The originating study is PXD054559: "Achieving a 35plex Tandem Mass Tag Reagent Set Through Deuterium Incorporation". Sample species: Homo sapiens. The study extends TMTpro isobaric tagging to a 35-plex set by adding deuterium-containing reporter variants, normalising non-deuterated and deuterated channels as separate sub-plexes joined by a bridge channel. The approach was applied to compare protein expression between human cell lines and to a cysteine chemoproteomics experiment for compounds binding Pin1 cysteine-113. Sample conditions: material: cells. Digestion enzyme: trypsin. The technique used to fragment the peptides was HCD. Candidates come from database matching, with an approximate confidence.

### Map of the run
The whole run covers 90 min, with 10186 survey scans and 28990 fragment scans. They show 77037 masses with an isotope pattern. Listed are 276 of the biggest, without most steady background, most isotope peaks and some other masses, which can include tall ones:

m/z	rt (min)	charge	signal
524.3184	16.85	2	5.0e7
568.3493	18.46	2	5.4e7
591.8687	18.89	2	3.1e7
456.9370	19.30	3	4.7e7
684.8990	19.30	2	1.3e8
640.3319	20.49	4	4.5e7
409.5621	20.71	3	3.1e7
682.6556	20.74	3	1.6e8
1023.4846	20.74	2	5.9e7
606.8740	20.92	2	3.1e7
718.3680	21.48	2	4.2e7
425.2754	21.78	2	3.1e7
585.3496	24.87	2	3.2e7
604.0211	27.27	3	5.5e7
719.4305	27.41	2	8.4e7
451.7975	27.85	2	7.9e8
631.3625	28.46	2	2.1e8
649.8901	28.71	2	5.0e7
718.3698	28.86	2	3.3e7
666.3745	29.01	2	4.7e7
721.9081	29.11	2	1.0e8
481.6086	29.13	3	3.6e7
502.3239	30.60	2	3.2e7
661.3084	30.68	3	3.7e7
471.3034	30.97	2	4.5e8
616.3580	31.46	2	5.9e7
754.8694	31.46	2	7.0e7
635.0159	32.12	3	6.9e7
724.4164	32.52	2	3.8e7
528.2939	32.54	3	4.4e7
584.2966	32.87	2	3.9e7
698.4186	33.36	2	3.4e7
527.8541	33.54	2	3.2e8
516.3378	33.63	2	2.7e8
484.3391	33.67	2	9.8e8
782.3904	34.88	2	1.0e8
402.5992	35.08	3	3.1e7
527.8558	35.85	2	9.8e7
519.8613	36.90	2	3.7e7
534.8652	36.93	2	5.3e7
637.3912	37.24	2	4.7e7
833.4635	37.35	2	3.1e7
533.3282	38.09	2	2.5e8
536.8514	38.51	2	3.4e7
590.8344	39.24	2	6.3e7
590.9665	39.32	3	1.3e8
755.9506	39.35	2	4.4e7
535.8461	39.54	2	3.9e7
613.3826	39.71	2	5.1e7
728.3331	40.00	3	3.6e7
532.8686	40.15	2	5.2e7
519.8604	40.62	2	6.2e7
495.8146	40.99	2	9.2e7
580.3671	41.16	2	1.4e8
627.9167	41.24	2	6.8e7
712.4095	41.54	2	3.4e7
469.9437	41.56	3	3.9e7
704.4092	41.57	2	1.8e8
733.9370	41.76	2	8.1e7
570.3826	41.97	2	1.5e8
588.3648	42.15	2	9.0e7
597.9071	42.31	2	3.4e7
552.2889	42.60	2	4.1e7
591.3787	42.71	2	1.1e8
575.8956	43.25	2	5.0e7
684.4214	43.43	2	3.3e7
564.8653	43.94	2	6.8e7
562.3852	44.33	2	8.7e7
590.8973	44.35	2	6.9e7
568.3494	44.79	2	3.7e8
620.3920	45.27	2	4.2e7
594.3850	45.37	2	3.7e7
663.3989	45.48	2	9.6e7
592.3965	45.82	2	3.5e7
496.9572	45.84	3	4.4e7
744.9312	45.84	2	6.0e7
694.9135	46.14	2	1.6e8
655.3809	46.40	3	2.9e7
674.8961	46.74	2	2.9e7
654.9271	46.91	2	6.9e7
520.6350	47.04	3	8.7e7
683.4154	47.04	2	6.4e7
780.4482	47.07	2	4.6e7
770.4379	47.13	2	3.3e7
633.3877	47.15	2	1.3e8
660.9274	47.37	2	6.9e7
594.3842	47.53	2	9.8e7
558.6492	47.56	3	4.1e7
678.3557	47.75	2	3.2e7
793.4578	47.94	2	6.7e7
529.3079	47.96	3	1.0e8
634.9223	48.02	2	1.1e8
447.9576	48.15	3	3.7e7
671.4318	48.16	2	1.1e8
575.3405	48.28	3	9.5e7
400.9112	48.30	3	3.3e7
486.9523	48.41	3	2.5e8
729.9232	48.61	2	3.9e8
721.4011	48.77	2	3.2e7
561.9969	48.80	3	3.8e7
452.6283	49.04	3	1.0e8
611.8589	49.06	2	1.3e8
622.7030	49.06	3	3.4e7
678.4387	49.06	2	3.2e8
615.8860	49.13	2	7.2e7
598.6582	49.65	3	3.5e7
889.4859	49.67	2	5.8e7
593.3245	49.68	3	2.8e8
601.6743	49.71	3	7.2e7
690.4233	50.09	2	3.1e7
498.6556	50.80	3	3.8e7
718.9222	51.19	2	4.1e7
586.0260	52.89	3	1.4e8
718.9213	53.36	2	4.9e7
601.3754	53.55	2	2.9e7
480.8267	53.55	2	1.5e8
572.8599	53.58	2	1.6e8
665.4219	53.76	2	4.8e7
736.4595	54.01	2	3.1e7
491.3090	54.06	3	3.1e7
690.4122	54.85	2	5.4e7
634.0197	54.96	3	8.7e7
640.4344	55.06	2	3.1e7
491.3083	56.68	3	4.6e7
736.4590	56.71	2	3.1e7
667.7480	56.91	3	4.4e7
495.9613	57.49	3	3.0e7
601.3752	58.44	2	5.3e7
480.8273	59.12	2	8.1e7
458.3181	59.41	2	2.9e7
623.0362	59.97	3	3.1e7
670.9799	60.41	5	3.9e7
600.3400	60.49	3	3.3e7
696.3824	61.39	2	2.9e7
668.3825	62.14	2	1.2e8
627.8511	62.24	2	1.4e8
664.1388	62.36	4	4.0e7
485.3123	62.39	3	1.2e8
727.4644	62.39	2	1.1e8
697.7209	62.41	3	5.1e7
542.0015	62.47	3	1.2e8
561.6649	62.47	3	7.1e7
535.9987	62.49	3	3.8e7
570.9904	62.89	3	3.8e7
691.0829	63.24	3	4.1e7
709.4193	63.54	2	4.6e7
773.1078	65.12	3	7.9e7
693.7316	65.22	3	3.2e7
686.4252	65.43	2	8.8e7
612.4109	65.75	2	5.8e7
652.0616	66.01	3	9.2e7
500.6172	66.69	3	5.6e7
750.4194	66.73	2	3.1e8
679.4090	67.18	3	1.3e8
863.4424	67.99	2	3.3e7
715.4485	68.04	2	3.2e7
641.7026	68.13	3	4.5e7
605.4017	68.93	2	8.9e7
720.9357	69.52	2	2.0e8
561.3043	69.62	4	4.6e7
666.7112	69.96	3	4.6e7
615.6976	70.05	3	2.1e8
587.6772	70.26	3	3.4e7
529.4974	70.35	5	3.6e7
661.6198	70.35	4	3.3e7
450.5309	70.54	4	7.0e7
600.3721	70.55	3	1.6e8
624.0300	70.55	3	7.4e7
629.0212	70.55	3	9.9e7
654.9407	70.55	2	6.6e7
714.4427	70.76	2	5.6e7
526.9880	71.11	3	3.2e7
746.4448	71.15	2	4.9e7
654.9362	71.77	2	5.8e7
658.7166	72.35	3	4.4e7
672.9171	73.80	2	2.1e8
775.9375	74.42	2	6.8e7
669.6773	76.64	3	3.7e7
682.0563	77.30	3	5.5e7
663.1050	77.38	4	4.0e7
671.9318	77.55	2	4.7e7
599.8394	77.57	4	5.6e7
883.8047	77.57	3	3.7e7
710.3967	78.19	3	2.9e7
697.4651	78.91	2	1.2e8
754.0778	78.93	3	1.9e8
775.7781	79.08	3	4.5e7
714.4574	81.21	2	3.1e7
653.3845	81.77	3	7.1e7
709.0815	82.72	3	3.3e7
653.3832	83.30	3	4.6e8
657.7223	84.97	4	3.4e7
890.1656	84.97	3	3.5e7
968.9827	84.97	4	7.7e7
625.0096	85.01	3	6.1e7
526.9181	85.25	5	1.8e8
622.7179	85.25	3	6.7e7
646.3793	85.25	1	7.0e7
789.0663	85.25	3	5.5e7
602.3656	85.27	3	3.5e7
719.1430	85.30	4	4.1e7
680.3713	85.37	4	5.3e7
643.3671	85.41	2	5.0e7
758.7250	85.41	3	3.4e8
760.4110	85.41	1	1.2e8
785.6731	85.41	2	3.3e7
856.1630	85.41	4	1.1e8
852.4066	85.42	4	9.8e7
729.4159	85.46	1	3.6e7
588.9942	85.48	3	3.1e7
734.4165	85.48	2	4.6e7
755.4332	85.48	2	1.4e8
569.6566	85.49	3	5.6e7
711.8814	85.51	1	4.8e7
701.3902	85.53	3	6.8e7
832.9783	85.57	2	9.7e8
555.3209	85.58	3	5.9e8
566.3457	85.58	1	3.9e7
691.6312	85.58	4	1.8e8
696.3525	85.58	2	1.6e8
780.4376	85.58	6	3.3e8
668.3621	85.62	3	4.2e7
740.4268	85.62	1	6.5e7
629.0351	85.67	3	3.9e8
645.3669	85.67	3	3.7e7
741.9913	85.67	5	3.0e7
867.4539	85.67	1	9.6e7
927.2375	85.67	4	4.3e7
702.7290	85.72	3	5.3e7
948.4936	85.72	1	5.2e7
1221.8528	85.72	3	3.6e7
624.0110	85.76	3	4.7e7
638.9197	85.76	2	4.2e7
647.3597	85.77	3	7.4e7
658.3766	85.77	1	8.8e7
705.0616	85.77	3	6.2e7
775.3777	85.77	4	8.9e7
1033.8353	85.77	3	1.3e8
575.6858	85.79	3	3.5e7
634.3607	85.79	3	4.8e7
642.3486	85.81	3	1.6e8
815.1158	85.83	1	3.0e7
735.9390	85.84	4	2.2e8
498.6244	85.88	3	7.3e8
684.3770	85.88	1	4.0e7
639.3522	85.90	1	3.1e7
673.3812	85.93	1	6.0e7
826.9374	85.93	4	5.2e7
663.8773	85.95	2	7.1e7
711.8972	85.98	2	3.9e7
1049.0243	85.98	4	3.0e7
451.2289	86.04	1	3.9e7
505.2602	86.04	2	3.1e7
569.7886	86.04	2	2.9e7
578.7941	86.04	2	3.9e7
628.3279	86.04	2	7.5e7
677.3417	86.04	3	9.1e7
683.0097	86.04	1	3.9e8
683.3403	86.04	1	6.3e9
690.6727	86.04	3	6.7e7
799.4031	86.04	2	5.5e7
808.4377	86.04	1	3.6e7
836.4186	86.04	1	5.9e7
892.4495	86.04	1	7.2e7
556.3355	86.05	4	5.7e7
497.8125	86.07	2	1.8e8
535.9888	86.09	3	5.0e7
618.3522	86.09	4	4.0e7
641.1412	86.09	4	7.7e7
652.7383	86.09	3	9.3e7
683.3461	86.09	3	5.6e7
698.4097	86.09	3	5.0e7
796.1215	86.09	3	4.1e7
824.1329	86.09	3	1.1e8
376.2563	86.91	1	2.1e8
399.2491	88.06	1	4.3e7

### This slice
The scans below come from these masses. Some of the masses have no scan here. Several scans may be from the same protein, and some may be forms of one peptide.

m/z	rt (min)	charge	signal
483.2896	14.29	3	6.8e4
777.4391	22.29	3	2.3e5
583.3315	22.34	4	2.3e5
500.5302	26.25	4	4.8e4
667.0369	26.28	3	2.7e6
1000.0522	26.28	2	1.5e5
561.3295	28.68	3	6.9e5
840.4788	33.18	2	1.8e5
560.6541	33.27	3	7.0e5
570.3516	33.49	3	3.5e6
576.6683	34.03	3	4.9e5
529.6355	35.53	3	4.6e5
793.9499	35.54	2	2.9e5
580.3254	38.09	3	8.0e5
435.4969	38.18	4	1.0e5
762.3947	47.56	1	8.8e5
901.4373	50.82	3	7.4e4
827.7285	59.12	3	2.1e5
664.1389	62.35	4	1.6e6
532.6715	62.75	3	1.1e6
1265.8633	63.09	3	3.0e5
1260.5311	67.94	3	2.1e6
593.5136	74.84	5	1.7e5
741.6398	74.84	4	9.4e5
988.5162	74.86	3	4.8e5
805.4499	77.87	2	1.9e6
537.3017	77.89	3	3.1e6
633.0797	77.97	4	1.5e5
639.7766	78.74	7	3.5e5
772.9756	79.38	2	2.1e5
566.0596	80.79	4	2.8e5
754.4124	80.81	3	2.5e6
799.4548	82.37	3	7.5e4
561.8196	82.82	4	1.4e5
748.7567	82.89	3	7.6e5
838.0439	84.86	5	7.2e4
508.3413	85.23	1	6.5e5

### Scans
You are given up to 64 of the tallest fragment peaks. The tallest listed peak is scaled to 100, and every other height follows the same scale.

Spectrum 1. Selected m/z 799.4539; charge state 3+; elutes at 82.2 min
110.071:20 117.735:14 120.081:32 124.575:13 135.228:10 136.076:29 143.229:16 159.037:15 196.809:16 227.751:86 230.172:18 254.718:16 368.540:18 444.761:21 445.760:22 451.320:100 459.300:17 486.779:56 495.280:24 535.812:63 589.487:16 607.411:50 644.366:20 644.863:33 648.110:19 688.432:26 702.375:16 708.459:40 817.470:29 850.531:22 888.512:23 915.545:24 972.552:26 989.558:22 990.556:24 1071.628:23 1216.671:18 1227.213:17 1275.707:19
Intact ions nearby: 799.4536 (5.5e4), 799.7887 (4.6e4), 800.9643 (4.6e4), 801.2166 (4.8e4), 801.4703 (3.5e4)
Peak annotations:
| m/z | ion |
|---|---|
| 451.32 | y1 |
| 607.41 | y3 |
| 708.46 | y4 |
| 850.53 | y6 |
| 688.43 | b4 |
| 817.47 | b5 |
| 888.51 | b6 |
| 989.56 | b7 |
| 1216.67 | b9 |
| 990.56 | b7 M+1 |
Best hit: (tmtpro)-QALAEATVQAAGMAATGVK(tmtpro)
Confidence in the match: confident

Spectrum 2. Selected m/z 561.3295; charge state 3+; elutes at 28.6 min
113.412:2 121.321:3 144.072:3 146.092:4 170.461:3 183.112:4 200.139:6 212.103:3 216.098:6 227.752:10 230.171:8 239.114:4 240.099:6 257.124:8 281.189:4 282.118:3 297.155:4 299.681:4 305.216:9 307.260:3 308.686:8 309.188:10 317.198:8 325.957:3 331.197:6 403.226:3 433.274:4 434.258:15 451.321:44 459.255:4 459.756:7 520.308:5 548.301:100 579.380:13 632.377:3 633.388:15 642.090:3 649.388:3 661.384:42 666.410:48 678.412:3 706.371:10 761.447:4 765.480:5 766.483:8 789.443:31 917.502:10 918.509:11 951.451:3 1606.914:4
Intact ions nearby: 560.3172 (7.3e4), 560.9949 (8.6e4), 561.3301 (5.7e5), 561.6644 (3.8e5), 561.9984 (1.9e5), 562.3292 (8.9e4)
Peak annotations:
| m/z | ion |
|---|---|
| 451.32 | y1 |
| 579.38 | y2 |
| 666.41 | y3 |
| 765.48 | y4 |
| 434.26 | b1 |
| 548.30 | b2 |
| 661.38 | b3 |
| 789.44 | b4 |
| 917.50 | b5 |
| 649.39 | y3-NH3 |
| 520.31 | a2 |
| 633.39 | a3 |
| 761.45 | a4 |
| 216.10 | internal-SQ |
| 257.12 | internal-QQ |
| 305.22 | cleaved tag |
| 918.51 | b5 M+1 |
Best hit: (tmtpro)-ENIQQVSQK(tmtpro)
Confidence in the match: confident

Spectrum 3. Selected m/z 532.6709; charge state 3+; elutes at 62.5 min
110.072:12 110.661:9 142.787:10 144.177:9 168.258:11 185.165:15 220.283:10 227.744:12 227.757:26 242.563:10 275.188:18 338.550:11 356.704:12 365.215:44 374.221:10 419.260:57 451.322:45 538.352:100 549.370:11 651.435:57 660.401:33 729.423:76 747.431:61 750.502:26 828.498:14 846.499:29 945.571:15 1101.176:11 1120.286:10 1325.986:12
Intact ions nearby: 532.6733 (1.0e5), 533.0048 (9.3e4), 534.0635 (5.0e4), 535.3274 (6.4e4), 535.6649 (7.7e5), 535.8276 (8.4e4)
Peak annotations:
| m/z | ion |
|---|---|
| 451.32 | y1 |
| 538.35 | y2 |
| 651.44 | y3 |
| 750.50 | y4 |
| 419.26 | b1 |
| 660.40 | b3 |
| 747.43 | b4 |
| 846.50 | b5 |
| 945.57 | b6 |
| 729.42 | b4-H2O |
| 828.50 | b5-H2O |
Best hit: (tmtpro)-NLQSVVLSK(tmtpro)
Confidence in the match: confident

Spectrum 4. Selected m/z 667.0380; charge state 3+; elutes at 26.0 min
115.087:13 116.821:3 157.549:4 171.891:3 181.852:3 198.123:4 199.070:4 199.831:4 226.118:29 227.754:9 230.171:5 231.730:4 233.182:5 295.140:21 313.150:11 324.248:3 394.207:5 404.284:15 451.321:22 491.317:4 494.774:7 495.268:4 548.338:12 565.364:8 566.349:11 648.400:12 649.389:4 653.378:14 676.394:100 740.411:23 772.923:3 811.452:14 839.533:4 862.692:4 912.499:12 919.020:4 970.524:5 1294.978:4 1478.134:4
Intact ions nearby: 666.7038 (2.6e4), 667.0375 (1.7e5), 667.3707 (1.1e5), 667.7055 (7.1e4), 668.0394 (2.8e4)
Peak annotations:
| m/z | ion |
|---|---|
| 451.32 | y1 |
| 566.35 | y2 |
| 653.38 | y3 |
| 740.41 | y4 |
| 811.45 | y5 |
| 912.50 | y6 |
| 404.28 | b1 |
| 491.32 | b2 |
| 548.34 | b3 |
| 676.39 | b4 |
| 970.52 | b7-H2O |
| 648.40 | a4 |
| 198.12 | internal-QP-CO |
| 226.12 | internal-QP |
| 295.14 | internal-PQS-H2O |
| 313.15 | internal-PQS |
Best hit: (tmtpro)-VSGQPQSVTASSDK(tmtpro)
Confidence in the match: confident

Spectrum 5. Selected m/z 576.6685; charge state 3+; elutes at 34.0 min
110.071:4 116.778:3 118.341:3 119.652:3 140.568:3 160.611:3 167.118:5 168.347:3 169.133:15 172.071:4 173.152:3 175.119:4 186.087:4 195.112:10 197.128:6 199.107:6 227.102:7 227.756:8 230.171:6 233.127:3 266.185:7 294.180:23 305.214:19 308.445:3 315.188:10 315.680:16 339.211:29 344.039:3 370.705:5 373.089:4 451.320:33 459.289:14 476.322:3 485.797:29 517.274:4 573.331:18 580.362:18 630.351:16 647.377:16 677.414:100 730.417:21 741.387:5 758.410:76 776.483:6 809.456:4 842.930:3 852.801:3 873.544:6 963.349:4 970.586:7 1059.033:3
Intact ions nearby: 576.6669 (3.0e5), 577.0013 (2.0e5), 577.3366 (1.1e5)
Peak annotations:
| m/z | ion |
|---|---|
| 451.32 | y1 |
| 580.36 | y2 |
| 677.41 | y3 |
| 339.21 | y3²⁺ |
| 776.48 | y4 |
| 970.59 | y6 |
| 485.80 | y6²⁺ |
| 459.29 | b2 |
| 573.33 | b3 |
| 630.35 | b4 |
| 758.41 | b5 |
| 741.39 | b5-NH3 |
| 730.42 | a5 |
| 167.12 | internal-PP-CO |
| 169.13 | internal-PV-CO |
| 172.07 | internal-GN |
| 186.09 | internal-GQ |
| 195.11 | internal-PP |
| 197.13 | internal-PV |
| 199.11 | internal-PE-CO |
| 227.10 | internal-PE |
| 294.18 | internal-PPV |
| 305.21 | cleaved tag |
Best hit: (tmtpro)-PGNGQPPVPEK(tmtpro)
Confidence in the match: confident

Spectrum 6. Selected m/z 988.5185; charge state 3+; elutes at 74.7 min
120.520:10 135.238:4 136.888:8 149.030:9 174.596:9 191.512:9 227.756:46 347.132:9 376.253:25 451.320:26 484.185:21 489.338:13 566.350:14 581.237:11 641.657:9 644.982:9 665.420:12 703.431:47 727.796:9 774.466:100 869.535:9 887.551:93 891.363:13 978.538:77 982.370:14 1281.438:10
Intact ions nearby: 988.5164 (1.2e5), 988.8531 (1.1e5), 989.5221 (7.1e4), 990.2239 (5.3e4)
Peak annotations:
| m/z | ion |
|---|---|
| 451.32 | y1 |
| 566.35 | y2 |
| 665.42 | y3 |
| 978.54 | y6 |
| 376.25 | b1 |
| 489.34 | b2 |
| 703.43 | b4 |
| 774.47 | b5 |
| 887.55 | b6 |
| 869.54 | b6-H2O |
| 484.19 | internal-PPC(cam)E |
| 581.24 | internal-PPPC(cam)E |
Best hit: (tmtpro)-AIVDALPPPC(cam)ESAC(cam)TVPTDVDK(tmtpro)
Confidence in the match: probable

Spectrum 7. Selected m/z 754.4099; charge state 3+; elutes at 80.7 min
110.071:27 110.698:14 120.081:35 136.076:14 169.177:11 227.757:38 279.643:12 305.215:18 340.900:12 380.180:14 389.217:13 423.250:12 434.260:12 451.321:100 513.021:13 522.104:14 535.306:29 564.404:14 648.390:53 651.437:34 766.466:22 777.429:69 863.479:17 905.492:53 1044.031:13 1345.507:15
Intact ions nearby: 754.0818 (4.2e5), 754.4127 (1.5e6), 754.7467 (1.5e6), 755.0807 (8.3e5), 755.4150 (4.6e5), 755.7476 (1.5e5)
Peak annotations:
| m/z | ion |
|---|---|
| 451.32 | y1 |
| 564.40 | y2 |
| 651.44 | y3 |
| 766.47 | y4 |
| 434.26 | b1 |
| 535.31 | b2 |
| 648.39 | b3 |
| 777.43 | b4 |
| 905.49 | b5 |
| 863.48 | y5-NH3 |
| 120.08 | Imm-F |
| 305.22 | cleaved tag |
Best hit: (tmtpro)-ETLEQLSEFNDSLK(tmtpro)
Confidence in the match: confident

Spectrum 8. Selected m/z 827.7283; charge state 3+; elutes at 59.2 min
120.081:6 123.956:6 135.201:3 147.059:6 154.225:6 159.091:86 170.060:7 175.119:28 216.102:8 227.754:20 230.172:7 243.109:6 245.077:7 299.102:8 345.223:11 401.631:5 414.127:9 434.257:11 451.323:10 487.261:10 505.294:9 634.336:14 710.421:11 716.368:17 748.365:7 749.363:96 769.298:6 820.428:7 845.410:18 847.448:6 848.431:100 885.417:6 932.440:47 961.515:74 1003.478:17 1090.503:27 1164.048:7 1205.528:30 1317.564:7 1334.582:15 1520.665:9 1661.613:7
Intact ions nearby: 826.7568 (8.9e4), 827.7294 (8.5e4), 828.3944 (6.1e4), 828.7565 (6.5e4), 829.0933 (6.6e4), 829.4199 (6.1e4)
Peak annotations:
| m/z | ion |
|---|---|
| 175.12 | y1 |
| 345.22 | y3 |
| 716.37 | y6 |
| 845.41 | y7 |
| 932.44 | y8 |
| 1003.48 | y9 |
| 1090.50 | y10 |
| 1205.53 | y11 |
| 1334.58 | y12 |
| 1520.67 | y13 |
| 434.26 | b1 |
| 505.29 | b2 |
| 634.34 | b3 |
| 749.36 | b4 |
| 848.43 | b5 |
| 961.52 | b6 |
| 1317.56 | y12-NH3 |
| 243.11 | internal-NQ |
| 245.08 | internal-ED |
| 159.09 | Imm-W |
Best hit: (tmtpro)-EAEDVIWEDSASENQEGLR
Confidence in the match: confident

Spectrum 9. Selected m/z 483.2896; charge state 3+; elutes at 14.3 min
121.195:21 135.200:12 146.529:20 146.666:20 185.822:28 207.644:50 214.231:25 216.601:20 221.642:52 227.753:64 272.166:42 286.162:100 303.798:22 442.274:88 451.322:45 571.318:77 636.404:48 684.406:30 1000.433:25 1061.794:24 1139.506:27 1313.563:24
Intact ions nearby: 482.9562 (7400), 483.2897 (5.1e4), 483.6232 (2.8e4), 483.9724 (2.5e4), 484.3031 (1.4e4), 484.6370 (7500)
Peak annotations: none made
Best hit: no confident match

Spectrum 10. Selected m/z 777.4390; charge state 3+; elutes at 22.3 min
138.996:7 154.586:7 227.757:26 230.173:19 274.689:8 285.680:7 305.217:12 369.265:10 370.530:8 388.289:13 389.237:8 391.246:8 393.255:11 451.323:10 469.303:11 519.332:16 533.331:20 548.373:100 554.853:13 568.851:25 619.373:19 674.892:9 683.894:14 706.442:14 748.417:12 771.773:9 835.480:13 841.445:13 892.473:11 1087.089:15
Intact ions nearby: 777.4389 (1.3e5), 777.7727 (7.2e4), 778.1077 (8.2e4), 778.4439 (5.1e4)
Peak annotations:
| m/z | ion |
|---|---|
| 451.32 | y1 |
| 548.37 | y2 |
| 274.69 | y2²⁺ |
| 706.44 | y4 |
| 835.48 | y5 |
| 369.27 | b1²⁺ |
| 469.30 | b3²⁺ |
| 533.33 | b5²⁺ |
| 568.85 | b6²⁺ |
| 619.37 | b7²⁺ |
| 683.89 | b8²⁺ |
| 748.42 | b9²⁺ |
| 841.45 | b11²⁺ |
| 674.89 | b8-H2O²⁺ |
| 771.77 | precursor-NH3³⁺ |
| 305.22 | cleaved tag |
Best hit: (tmtpro)-K(tmtpro)AEGAATEEEGTPK(tmtpro)
Confidence in the match: confident

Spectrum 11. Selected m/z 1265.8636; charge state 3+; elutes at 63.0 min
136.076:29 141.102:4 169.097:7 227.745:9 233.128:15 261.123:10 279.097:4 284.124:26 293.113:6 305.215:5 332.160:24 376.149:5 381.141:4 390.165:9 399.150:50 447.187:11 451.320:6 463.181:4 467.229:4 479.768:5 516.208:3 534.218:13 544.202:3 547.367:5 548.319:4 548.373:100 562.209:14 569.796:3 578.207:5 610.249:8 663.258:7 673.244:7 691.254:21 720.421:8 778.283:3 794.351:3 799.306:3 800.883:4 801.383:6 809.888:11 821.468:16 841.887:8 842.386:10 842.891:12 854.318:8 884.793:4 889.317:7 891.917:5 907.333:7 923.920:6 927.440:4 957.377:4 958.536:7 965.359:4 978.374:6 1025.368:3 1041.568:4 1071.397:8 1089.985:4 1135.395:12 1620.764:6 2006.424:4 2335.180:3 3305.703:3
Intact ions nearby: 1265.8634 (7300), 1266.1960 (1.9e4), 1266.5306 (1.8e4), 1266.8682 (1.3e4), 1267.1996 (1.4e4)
Peak annotations:
| m/z | ion |
|---|---|
| 451.32 | y1 |
| 548.37 | y2 |
| 720.42 | y4 |
| 821.47 | y5 |
| 958.54 | y6 |
| 479.77 | y6²⁺ |
| 841.89 | y12²⁺ |
| 293.11 | b2 |
| 390.17 | b3 |
| 691.25 | b6 |
| 854.32 | b7 |
| 1041.57 | y7-CH4SO |
| 809.89 | y12-CH4SO²⁺ |
| 673.24 | b6-H2O |
| 965.36 | b8-H2O |
| 663.26 | a6 |
| 284.12 | internal-PAD |
| 332.16 | internal-YPA |
| 376.15 | internal-YDP |
| 399.15 | internal-PADD |
| 447.19 | internal-YPAD |
| 463.18 | internal-YPSD |
| 578.21 | internal-PSDYD |
| 136.08 | Imm-Y |
| 305.22 | cleaved tag |
| 842.39 | y12²⁺ M+1 |
| 842.89 | y12²⁺ M+2 |
Best hit: (ac)-SYPADDYESEAAYDPYAYPSDYDM(ox)HTGDPK(tmtpro)
Confidence in the match: probable

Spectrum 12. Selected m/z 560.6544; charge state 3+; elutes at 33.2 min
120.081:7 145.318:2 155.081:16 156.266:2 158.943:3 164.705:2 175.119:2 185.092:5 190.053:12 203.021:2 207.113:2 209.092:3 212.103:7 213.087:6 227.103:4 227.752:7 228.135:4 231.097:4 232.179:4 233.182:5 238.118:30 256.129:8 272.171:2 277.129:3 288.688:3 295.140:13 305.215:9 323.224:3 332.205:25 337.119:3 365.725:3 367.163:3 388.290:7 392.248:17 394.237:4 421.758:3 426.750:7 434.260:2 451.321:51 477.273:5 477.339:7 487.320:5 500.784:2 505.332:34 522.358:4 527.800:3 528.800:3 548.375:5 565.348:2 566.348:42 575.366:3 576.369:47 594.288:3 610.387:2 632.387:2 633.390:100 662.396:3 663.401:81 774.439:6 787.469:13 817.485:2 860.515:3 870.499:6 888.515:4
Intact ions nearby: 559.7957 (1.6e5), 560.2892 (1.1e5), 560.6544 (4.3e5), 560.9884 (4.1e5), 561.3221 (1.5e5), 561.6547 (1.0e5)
Peak annotations:
| m/z | ion |
|---|---|
| 451.32 | y1 |
| 566.35 | y2 |
| 663.40 | y3 |
| 332.21 | y3²⁺ |
| 392.25 | b1 |
| 505.33 | b2 |
| 576.37 | b3 |
| 633.39 | b4 |
| 787.47 | b6 |
| 888.52 | b7 |
| 774.44 | y4-H2O |
| 487.32 | b2-H2O |
| 870.50 | b7-H2O |
| 477.34 | a2 |
| 548.38 | a3 |
| 860.52 | a7 |
| 155.08 | internal-GP |
| 185.09 | internal-PD-CO |
| 209.09 | internal-EP-H2O |
| 212.10 | internal-GPG |
| 213.09 | internal-PD |
| 227.10 | internal-EP |
| 231.10 | internal-TE |
| 238.12 | internal-PGT-H2O |
| 256.13 | internal-PGT |
| 305.22 | cleaved tag |
Best hit: (tmtpro)-SLAGPGTEPDK(tmtpro)
Confidence in the match: confident

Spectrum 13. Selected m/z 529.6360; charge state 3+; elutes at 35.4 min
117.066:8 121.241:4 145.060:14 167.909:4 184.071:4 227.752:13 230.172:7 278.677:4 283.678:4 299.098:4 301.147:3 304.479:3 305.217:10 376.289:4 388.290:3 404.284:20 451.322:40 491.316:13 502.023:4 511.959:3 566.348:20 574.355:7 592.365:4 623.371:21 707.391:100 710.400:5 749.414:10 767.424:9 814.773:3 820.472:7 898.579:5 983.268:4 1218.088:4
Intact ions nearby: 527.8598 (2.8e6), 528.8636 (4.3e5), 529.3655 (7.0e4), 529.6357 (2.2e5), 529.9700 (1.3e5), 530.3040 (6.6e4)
Peak annotations:
| m/z | ion |
|---|---|
| 451.32 | y1 |
| 566.35 | y2 |
| 283.68 | y2²⁺ |
| 623.37 | y3 |
| 710.40 | y4 |
| 767.42 | y5 |
| 404.28 | b1 |
| 491.32 | b2 |
| 592.37 | b3 |
| 707.39 | b4 |
| 820.47 | b5 |
| 749.41 | y5-H2O |
| 574.36 | b3-H2O |
| 376.29 | a1 |
| 117.07 | internal-GS-CO |
| 145.06 | internal-GS |
| 305.22 | cleaved tag |
Best hit: (tmtpro)-VSTDLGSGDK(tmtpro)
Confidence in the match: confident

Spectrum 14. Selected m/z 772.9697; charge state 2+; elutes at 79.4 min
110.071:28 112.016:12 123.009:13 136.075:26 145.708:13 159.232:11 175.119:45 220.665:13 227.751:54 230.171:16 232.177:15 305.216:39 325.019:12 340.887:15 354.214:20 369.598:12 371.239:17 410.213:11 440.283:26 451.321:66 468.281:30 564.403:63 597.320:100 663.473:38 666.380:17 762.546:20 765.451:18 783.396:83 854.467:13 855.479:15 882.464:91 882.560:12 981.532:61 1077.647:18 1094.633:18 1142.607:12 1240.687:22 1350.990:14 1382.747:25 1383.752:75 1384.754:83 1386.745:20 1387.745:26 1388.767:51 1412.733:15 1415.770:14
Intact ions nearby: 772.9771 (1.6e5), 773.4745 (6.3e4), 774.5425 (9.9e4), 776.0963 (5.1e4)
Peak annotations:
| m/z | ion |
|---|---|
| 451.32 | y1 |
| 564.40 | y2 |
| 663.47 | y3 |
| 762.55 | y4 |
| 1077.65 | y6 |
| 468.28 | b1 |
| 597.32 | b2 |
| 783.40 | b3 |
| 882.46 | b4 |
| 981.53 | b5 |
| 1094.63 | b6 |
| 440.28 | a1 |
| 854.47 | a4 |
| 136.08 | Imm-Y |
| 305.22 | cleaved tag |
Best hit: (tmtpro)-YEWVVIK(tmtpro)
Confidence in the match: confident

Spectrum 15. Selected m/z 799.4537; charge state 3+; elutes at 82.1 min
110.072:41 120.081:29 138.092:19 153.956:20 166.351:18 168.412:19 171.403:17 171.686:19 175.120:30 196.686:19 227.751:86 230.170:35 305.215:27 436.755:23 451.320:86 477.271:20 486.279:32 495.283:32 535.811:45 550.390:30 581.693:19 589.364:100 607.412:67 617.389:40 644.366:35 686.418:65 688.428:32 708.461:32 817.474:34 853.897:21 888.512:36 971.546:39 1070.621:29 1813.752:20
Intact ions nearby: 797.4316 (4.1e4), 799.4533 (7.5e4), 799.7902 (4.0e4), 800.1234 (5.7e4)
Same precursor as scan 1 and at about the same time. Recurring here: that scan's b4, b5, b6, y1, y3 and y4.
Peak annotations:
| m/z | ion |
|---|---|
| 451.32 | y1 |
| 550.39 | y2 |
| 607.41 | y3 |
| 708.46 | y4 |
| 617.39 | b3 |
| 688.43 | b4 |
| 817.47 | b5 |
| 888.51 | b6 |
| 971.55 | b7-H2O |
| 1070.62 | b8-H2O |
| 305.22 | cleaved tag |
Best hit: (tmtpro)-QALAEATVQAAGMAATGVK(tmtpro)
Confidence in the match: probable

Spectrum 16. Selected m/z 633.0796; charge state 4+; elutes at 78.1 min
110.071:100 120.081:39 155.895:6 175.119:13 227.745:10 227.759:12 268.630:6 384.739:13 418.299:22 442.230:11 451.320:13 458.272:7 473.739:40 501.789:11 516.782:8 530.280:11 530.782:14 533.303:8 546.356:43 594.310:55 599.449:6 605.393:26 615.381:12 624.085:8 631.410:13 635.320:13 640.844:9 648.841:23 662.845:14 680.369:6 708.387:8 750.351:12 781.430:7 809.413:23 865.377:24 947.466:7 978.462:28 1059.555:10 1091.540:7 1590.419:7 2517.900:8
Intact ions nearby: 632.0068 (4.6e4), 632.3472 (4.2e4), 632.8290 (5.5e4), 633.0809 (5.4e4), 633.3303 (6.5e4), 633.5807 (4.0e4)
Peak annotations:
| m/z | ion |
|---|---|
| 175.12 | y1 |
| 635.32 | y5 |
| 750.35 | y6 |
| 865.38 | y7 |
| 978.46 | y8 |
| 1091.54 | y9 |
| 533.30 | b2 |
| 680.37 | b3 |
| 809.41 | b4 |
| 473.74 | b5²⁺ |
| 1059.56 | b6 |
| 530.28 | b6²⁺ |
| 594.31 | b7²⁺ |
| 662.85 | b8²⁺ |
| 442.23 | b8³⁺ |
| 110.07 | Imm-H |
| 120.08 | Imm-F |
| 530.78 | b6²⁺ M+1 |
Best hit: (tmtpro)-NNFEHIQHIIIDDAQNFR at M+1
Confidence in the match: confident

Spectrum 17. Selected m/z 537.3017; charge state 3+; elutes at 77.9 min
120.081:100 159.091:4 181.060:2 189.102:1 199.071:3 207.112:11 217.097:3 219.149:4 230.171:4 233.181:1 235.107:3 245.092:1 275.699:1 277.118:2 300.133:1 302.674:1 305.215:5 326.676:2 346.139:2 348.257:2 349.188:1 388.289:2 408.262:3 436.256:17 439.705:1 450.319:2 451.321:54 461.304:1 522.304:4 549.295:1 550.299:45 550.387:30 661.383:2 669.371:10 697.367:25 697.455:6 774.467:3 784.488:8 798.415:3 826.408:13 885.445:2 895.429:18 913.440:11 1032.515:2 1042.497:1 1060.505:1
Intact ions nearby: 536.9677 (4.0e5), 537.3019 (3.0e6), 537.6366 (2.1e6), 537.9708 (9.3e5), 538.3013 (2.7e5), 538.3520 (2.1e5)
Peak annotations:
| m/z | ion |
|---|---|
| 451.32 | y1 |
| 550.39 | y2 |
| 275.70 | y2²⁺ |
| 697.46 | y3 |
| 784.49 | y4 |
| 436.26 | b1 |
| 550.30 | b2 |
| 697.37 | b3 |
| 826.41 | b4 |
| 913.44 | b5 |
| 1060.51 | b6 |
| 895.43 | b5-H2O |
| 1042.50 | b6-H2O |
| 408.26 | a1 |
| 522.30 | a2 |
| 669.37 | a3 |
| 798.42 | a4 |
| 885.45 | a5 |
| 1032.52 | a6 |
| 207.11 | internal-SF-CO |
| 217.10 | internal-SF-H2O |
| 235.11 | internal-SF |
| 277.12 | internal-FE |
| 120.08 | Imm-F |
| 305.22 | cleaved tag |
Best hit: (tmtpro)-MNFESFVK(tmtpro)
Confidence in the match: confident

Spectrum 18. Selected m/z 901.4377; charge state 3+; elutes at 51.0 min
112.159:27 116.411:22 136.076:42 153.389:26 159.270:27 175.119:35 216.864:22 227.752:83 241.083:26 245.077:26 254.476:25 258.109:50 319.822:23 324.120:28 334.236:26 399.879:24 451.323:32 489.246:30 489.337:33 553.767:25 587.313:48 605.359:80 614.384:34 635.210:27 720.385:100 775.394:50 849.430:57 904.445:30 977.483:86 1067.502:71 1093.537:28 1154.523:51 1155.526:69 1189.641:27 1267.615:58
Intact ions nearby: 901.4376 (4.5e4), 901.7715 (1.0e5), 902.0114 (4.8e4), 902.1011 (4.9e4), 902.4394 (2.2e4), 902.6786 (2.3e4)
Peak annotations:
| m/z | ion |
|---|---|
| 175.12 | y1 |
| 587.31 | y5 |
| 775.39 | y7 |
| 904.45 | y8 |
| 1067.50 | y9 |
| 1154.52 | y10 |
| 1267.62 | y11 |
| 605.36 | b3 |
| 720.39 | b4 |
| 849.43 | b5 |
| 977.48 | b6 |
| 245.08 | internal-DE |
| 258.11 | internal-EQ |
| 136.08 | Imm-Y |
| 1155.53 | y10 M+1 |
Best hit: (tmtpro)-NSVDEQEETVISYESTPEVSR
Confidence in the match: confident

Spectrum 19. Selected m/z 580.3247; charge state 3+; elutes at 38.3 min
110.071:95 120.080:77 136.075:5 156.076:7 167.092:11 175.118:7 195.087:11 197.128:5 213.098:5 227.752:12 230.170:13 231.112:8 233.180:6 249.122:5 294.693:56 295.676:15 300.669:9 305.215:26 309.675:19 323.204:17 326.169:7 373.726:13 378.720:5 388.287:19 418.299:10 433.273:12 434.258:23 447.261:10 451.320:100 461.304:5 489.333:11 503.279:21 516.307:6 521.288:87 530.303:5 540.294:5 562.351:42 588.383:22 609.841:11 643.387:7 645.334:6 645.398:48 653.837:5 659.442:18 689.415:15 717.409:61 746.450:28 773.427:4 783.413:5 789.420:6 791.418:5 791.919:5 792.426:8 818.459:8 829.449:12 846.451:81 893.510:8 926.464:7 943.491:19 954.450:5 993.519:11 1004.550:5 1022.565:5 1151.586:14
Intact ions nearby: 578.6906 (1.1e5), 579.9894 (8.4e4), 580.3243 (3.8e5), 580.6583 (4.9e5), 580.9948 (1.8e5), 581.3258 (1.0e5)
Peak annotations:
| m/z | ion |
|---|---|
| 451.32 | y1 |
| 588.38 | y2 |
| 294.69 | y2²⁺ |
| 645.40 | y3 |
| 323.20 | y3²⁺ |
| 746.45 | y4 |
| 373.73 | y4²⁺ |
| 893.51 | y5 |
| 447.26 | y5²⁺ |
| 1022.57 | y6 |
| 609.84 | y8²⁺ |
| 434.26 | b1 |
| 521.29 | b2 |
| 717.41 | b4 |
| 846.45 | b5 |
| 993.52 | b6 |
| 1151.59 | b8 |
| 1004.55 | y6-H2O |
| 503.28 | b2-H2O |
| 689.42 | a4 |
| 818.46 | a5 |
| 167.09 | internal-GH-CO |
| 195.09 | internal-GH |
| 197.13 | internal-PV |
| 231.11 | internal-FT-H2O |
| 249.12 | internal-FT |
| 326.17 | internal-PVE |
| 110.07 | Imm-H |
| 120.08 | Imm-F |
| 305.22 | cleaved tag |
Best hit: (tmtpro)-ESPVEFTGHK(tmtpro)
Confidence in the match: confident

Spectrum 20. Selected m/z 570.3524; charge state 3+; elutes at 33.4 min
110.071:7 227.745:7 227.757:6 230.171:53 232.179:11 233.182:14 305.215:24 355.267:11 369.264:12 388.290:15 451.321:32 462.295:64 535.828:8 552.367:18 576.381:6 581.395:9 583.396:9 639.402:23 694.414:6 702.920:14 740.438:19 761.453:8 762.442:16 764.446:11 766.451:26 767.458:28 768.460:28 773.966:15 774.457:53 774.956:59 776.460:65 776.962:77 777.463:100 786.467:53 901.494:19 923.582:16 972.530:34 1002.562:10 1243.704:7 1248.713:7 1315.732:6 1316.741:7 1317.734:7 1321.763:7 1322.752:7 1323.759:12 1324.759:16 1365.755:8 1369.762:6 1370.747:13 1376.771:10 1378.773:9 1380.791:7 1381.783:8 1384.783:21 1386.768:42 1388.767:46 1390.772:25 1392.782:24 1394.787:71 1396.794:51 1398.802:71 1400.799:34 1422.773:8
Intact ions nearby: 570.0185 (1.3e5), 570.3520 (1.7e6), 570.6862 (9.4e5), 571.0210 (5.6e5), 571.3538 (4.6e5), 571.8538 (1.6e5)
Peak annotations:
| m/z | ion |
|---|---|
| 451.32 | y1 |
| 552.37 | y2 |
| 639.40 | y3 |
| 786.47 | y4 |
| 901.49 | y5 |
| 972.53 | y6 |
| 369.26 | b1²⁺ |
| 923.58 | b3 |
| 462.30 | b3²⁺ |
| 535.83 | b4²⁺ |
| 768.46 | y4-H2O |
| 305.22 | cleaved tag |
Best hit: (tmtpro)-K(tmtpro)ADFSTK(tmtpro)
Confidence in the match: confident

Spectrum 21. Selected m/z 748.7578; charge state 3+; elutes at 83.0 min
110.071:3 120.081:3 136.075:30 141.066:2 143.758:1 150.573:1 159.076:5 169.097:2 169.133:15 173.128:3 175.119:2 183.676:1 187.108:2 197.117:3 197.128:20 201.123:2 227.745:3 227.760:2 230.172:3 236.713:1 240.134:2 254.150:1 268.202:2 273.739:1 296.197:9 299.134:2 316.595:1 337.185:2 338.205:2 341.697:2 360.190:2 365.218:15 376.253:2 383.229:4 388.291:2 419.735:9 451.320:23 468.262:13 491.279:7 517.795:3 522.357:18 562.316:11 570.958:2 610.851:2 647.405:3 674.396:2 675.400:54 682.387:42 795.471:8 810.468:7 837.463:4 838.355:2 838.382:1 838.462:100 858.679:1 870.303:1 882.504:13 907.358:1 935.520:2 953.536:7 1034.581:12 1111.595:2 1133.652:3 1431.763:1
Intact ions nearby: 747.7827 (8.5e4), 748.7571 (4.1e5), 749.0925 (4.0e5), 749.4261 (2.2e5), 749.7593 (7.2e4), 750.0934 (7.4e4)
Peak annotations:
| m/z | ion |
|---|---|
| 451.32 | y1 |
| 522.36 | y2 |
| 682.39 | y3 |
| 341.70 | y3²⁺ |
| 795.47 | y4 |
| 882.50 | y5 |
| 953.54 | y6 |
| 376.25 | b1 |
| 491.28 | b2 |
| 562.32 | b3 |
| 675.40 | b4 |
| 838.46 | b5 |
| 935.52 | b6 |
| 1034.58 | b7 |
| 1133.65 | b8 |
| 647.41 | a4 |
| 810.47 | a5 |
| 141.07 | internal-SA-H2O |
| 159.08 | internal-SA |
| 169.10 | internal-VS-H2O |
| 169.13 | internal-PV-CO |
| 173.13 | internal-SI-CO |
| 187.11 | internal-VS |
| 197.13 | internal-PV |
| 201.12 | internal-SI |
| 296.20 | internal-PVV |
| 360.19 | internal-YPV |
| 383.23 | internal-PVVS |
| 136.08 | Imm-Y |
Best hit: (tmtpro)-ADALYPVVSAASIC(cam)AK(tmtpro)
Confidence in the match: confident

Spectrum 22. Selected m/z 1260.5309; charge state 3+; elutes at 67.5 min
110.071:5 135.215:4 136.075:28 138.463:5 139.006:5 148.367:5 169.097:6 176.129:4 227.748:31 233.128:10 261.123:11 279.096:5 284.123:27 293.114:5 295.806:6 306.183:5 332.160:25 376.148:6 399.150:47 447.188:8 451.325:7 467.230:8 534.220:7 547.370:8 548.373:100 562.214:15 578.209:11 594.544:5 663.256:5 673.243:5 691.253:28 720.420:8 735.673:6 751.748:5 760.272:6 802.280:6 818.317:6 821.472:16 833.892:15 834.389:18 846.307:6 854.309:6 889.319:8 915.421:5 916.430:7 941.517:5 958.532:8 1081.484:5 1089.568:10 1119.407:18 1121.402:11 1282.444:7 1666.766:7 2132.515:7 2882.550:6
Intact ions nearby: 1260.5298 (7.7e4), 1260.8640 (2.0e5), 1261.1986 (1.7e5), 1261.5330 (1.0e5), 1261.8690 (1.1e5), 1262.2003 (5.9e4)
Relative to scan 11, the neutral mass is about 16.00 Da lighter. Shared peaks include scan 11's b2, b6, b7, y1, y2, y4, y5 and y6. Shifted by that mass, divided by the ion's charge: scan 11's y12²⁺ to 833.89.
Peak annotations:
| m/z | ion |
|---|---|
| 451.33 | y1 |
| 548.37 | y2 |
| 720.42 | y4 |
| 821.47 | y5 |
| 958.53 | y6 |
| 1089.57 | y7 |
| 1666.77 | y12 |
| 833.89 | y12²⁺ |
| 915.42 | y13²⁺ |
| 293.11 | b2 |
| 691.25 | b6 |
| 854.31 | b7 |
| 941.52 | y6-NH3 |
| 673.24 | b6-H2O |
| 284.12 | internal-PAD |
| 332.16 | internal-YPA |
| 376.15 | internal-YDP |
| 399.15 | internal-PADD |
| 447.19 | internal-YPAD |
| 562.21 | internal-PADDY |
| 578.21 | internal-PSDYD |
| 110.07 | Imm-H |
| 136.08 | Imm-Y |
| 834.39 | y12²⁺ M+1 |
Best hit: (ac)-SYPADDYESEAAYDPYAYPSDYDMHTGDPK(tmtpro)
Confidence in the match: probable

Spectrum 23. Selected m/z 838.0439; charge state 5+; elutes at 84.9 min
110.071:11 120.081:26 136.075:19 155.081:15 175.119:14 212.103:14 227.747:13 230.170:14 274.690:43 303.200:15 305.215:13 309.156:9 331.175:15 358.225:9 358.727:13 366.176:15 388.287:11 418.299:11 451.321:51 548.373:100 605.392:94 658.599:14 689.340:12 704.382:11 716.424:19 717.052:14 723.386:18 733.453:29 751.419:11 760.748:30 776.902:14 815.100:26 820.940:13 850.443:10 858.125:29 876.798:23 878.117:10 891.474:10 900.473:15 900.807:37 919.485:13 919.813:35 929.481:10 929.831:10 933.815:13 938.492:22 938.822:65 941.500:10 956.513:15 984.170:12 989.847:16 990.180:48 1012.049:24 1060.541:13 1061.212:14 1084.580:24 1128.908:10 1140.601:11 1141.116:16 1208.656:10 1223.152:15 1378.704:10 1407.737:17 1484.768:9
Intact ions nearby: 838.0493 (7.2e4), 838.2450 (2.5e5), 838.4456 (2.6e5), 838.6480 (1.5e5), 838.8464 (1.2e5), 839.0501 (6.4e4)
Peak annotations: none made
Best hit: unknown

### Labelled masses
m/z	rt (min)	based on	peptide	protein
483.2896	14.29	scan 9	unknown	-
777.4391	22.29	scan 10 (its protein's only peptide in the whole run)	(tmtpro)-K(tmtpro)AEGAATEEEGTPK(tmtpro)	BASP1 (rests on one peptide)
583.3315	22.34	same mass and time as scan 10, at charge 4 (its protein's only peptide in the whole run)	(tmtpro)-K(tmtpro)AEGAATEEEGTPK(tmtpro)	BASP1 (rests on one peptide)
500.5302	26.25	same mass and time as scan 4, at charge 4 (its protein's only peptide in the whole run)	(tmtpro)-VSGQPQSVTASSDK(tmtpro)	ARFGAP1 (rests on one peptide)
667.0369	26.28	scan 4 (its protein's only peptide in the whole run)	(tmtpro)-VSGQPQSVTASSDK(tmtpro)	ARFGAP1 (rests on one peptide)
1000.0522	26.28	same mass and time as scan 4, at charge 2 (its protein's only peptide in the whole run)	(tmtpro)-VSGQPQSVTASSDK(tmtpro)	ARFGAP1 (rests on one peptide)
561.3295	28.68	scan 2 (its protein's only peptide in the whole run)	(tmtpro)-ENIQQVSQK(tmtpro)	OXR1 (rests on one peptide)
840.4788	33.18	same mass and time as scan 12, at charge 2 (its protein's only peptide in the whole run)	(tmtpro)-SLAGPGTEPDK(tmtpro)	DNMBP (rests on one peptide)
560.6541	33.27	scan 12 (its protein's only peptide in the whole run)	(tmtpro)-SLAGPGTEPDK(tmtpro)	DNMBP (rests on one peptide)
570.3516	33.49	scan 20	(tmtpro)-K(tmtpro)ADFSTK(tmtpro)	MSH2
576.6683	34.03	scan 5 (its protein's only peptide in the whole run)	(tmtpro)-PGNGQPPVPEK(tmtpro)	EHMT2 (rests on one peptide)
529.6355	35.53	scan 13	(tmtpro)-VSTDLGSGDK(tmtpro)	LZIC
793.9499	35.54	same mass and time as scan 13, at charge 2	(tmtpro)-VSTDLGSGDK(tmtpro)	LZIC
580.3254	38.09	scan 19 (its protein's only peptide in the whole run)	(tmtpro)-ESPVEFTGHK(tmtpro)	NOL9 (rests on one peptide)
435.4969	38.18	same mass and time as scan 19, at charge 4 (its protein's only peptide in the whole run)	(tmtpro)-ESPVEFTGHK(tmtpro)	NOL9 (rests on one peptide)
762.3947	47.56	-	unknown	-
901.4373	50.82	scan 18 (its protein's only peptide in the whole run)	(tmtpro)-NSVDEQEETVISYESTPEVSR	PLEKHA5 (rests on one peptide)
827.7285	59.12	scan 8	(tmtpro)-EAEDVIWEDSASENQEGLR	RNASEH2A
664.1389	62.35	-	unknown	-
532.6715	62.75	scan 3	(tmtpro)-NLQSVVLSK(tmtpro)	MSH2
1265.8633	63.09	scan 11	(ac)-SYPADDYESEAAYDPYAYPSDYDM(ox)HTGDPK(tmtpro)	EIF3L
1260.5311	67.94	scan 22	(ac)-SYPADDYESEAAYDPYAYPSDYDMHTGDPK(tmtpro)	EIF3L
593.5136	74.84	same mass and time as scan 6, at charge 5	(tmtpro)-AIVDALPPPC(cam)ESAC(cam)TVPTDVDK(tmtpro)	PPA1
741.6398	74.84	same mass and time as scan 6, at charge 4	(tmtpro)-AIVDALPPPC(cam)ESAC(cam)TVPTDVDK(tmtpro)	PPA1
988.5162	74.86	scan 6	(tmtpro)-AIVDALPPPC(cam)ESAC(cam)TVPTDVDK(tmtpro)	PPA1
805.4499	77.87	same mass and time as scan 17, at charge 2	(tmtpro)-MNFESFVK(tmtpro)	MSH2
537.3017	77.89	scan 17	(tmtpro)-MNFESFVK(tmtpro)	MSH2
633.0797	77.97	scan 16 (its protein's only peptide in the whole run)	(tmtpro)-NNFEHIQHIIIDDAQNFR at M+1	SLFN5 (rests on one peptide)
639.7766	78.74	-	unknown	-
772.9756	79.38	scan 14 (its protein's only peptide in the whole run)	(tmtpro)-YEWVVIK(tmtpro)	TBC1D24 (rests on one peptide)
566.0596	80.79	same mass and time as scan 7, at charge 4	(tmtpro)-ETLEQLSEFNDSLK(tmtpro)	LZIC
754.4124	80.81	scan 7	(tmtpro)-ETLEQLSEFNDSLK(tmtpro)	LZIC
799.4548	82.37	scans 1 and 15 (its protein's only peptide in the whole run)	(tmtpro)-QALAEATVQAAGMAATGVK(tmtpro)	VPS13A (rests on one peptide)
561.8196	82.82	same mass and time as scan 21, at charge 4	(tmtpro)-ADALYPVVSAASIC(cam)AK(tmtpro)	RNASEH2A
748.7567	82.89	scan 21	(tmtpro)-ADALYPVVSAASIC(cam)AK(tmtpro)	RNASEH2A
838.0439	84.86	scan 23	unknown	-
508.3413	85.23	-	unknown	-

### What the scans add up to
- Scans 3, 17 and 20: 3 peptides of DNA mismatch repair protein Msh2 (MSH2, P43246). These scans cover residues 74-90 and 229-235 of its 934 residues.
- Scans 7 and 13: 2 peptides of Protein LZIC (LZIC, Q8WZA0). These scans cover residues 48-61 and 167-176 of its 190 residues.
- Scans 8 and 21: 2 peptides of Ribonuclease H2 subunit A (RNASEH2A, O75792). These scans cover residues 168-183 and 248-266 of its 299 residues.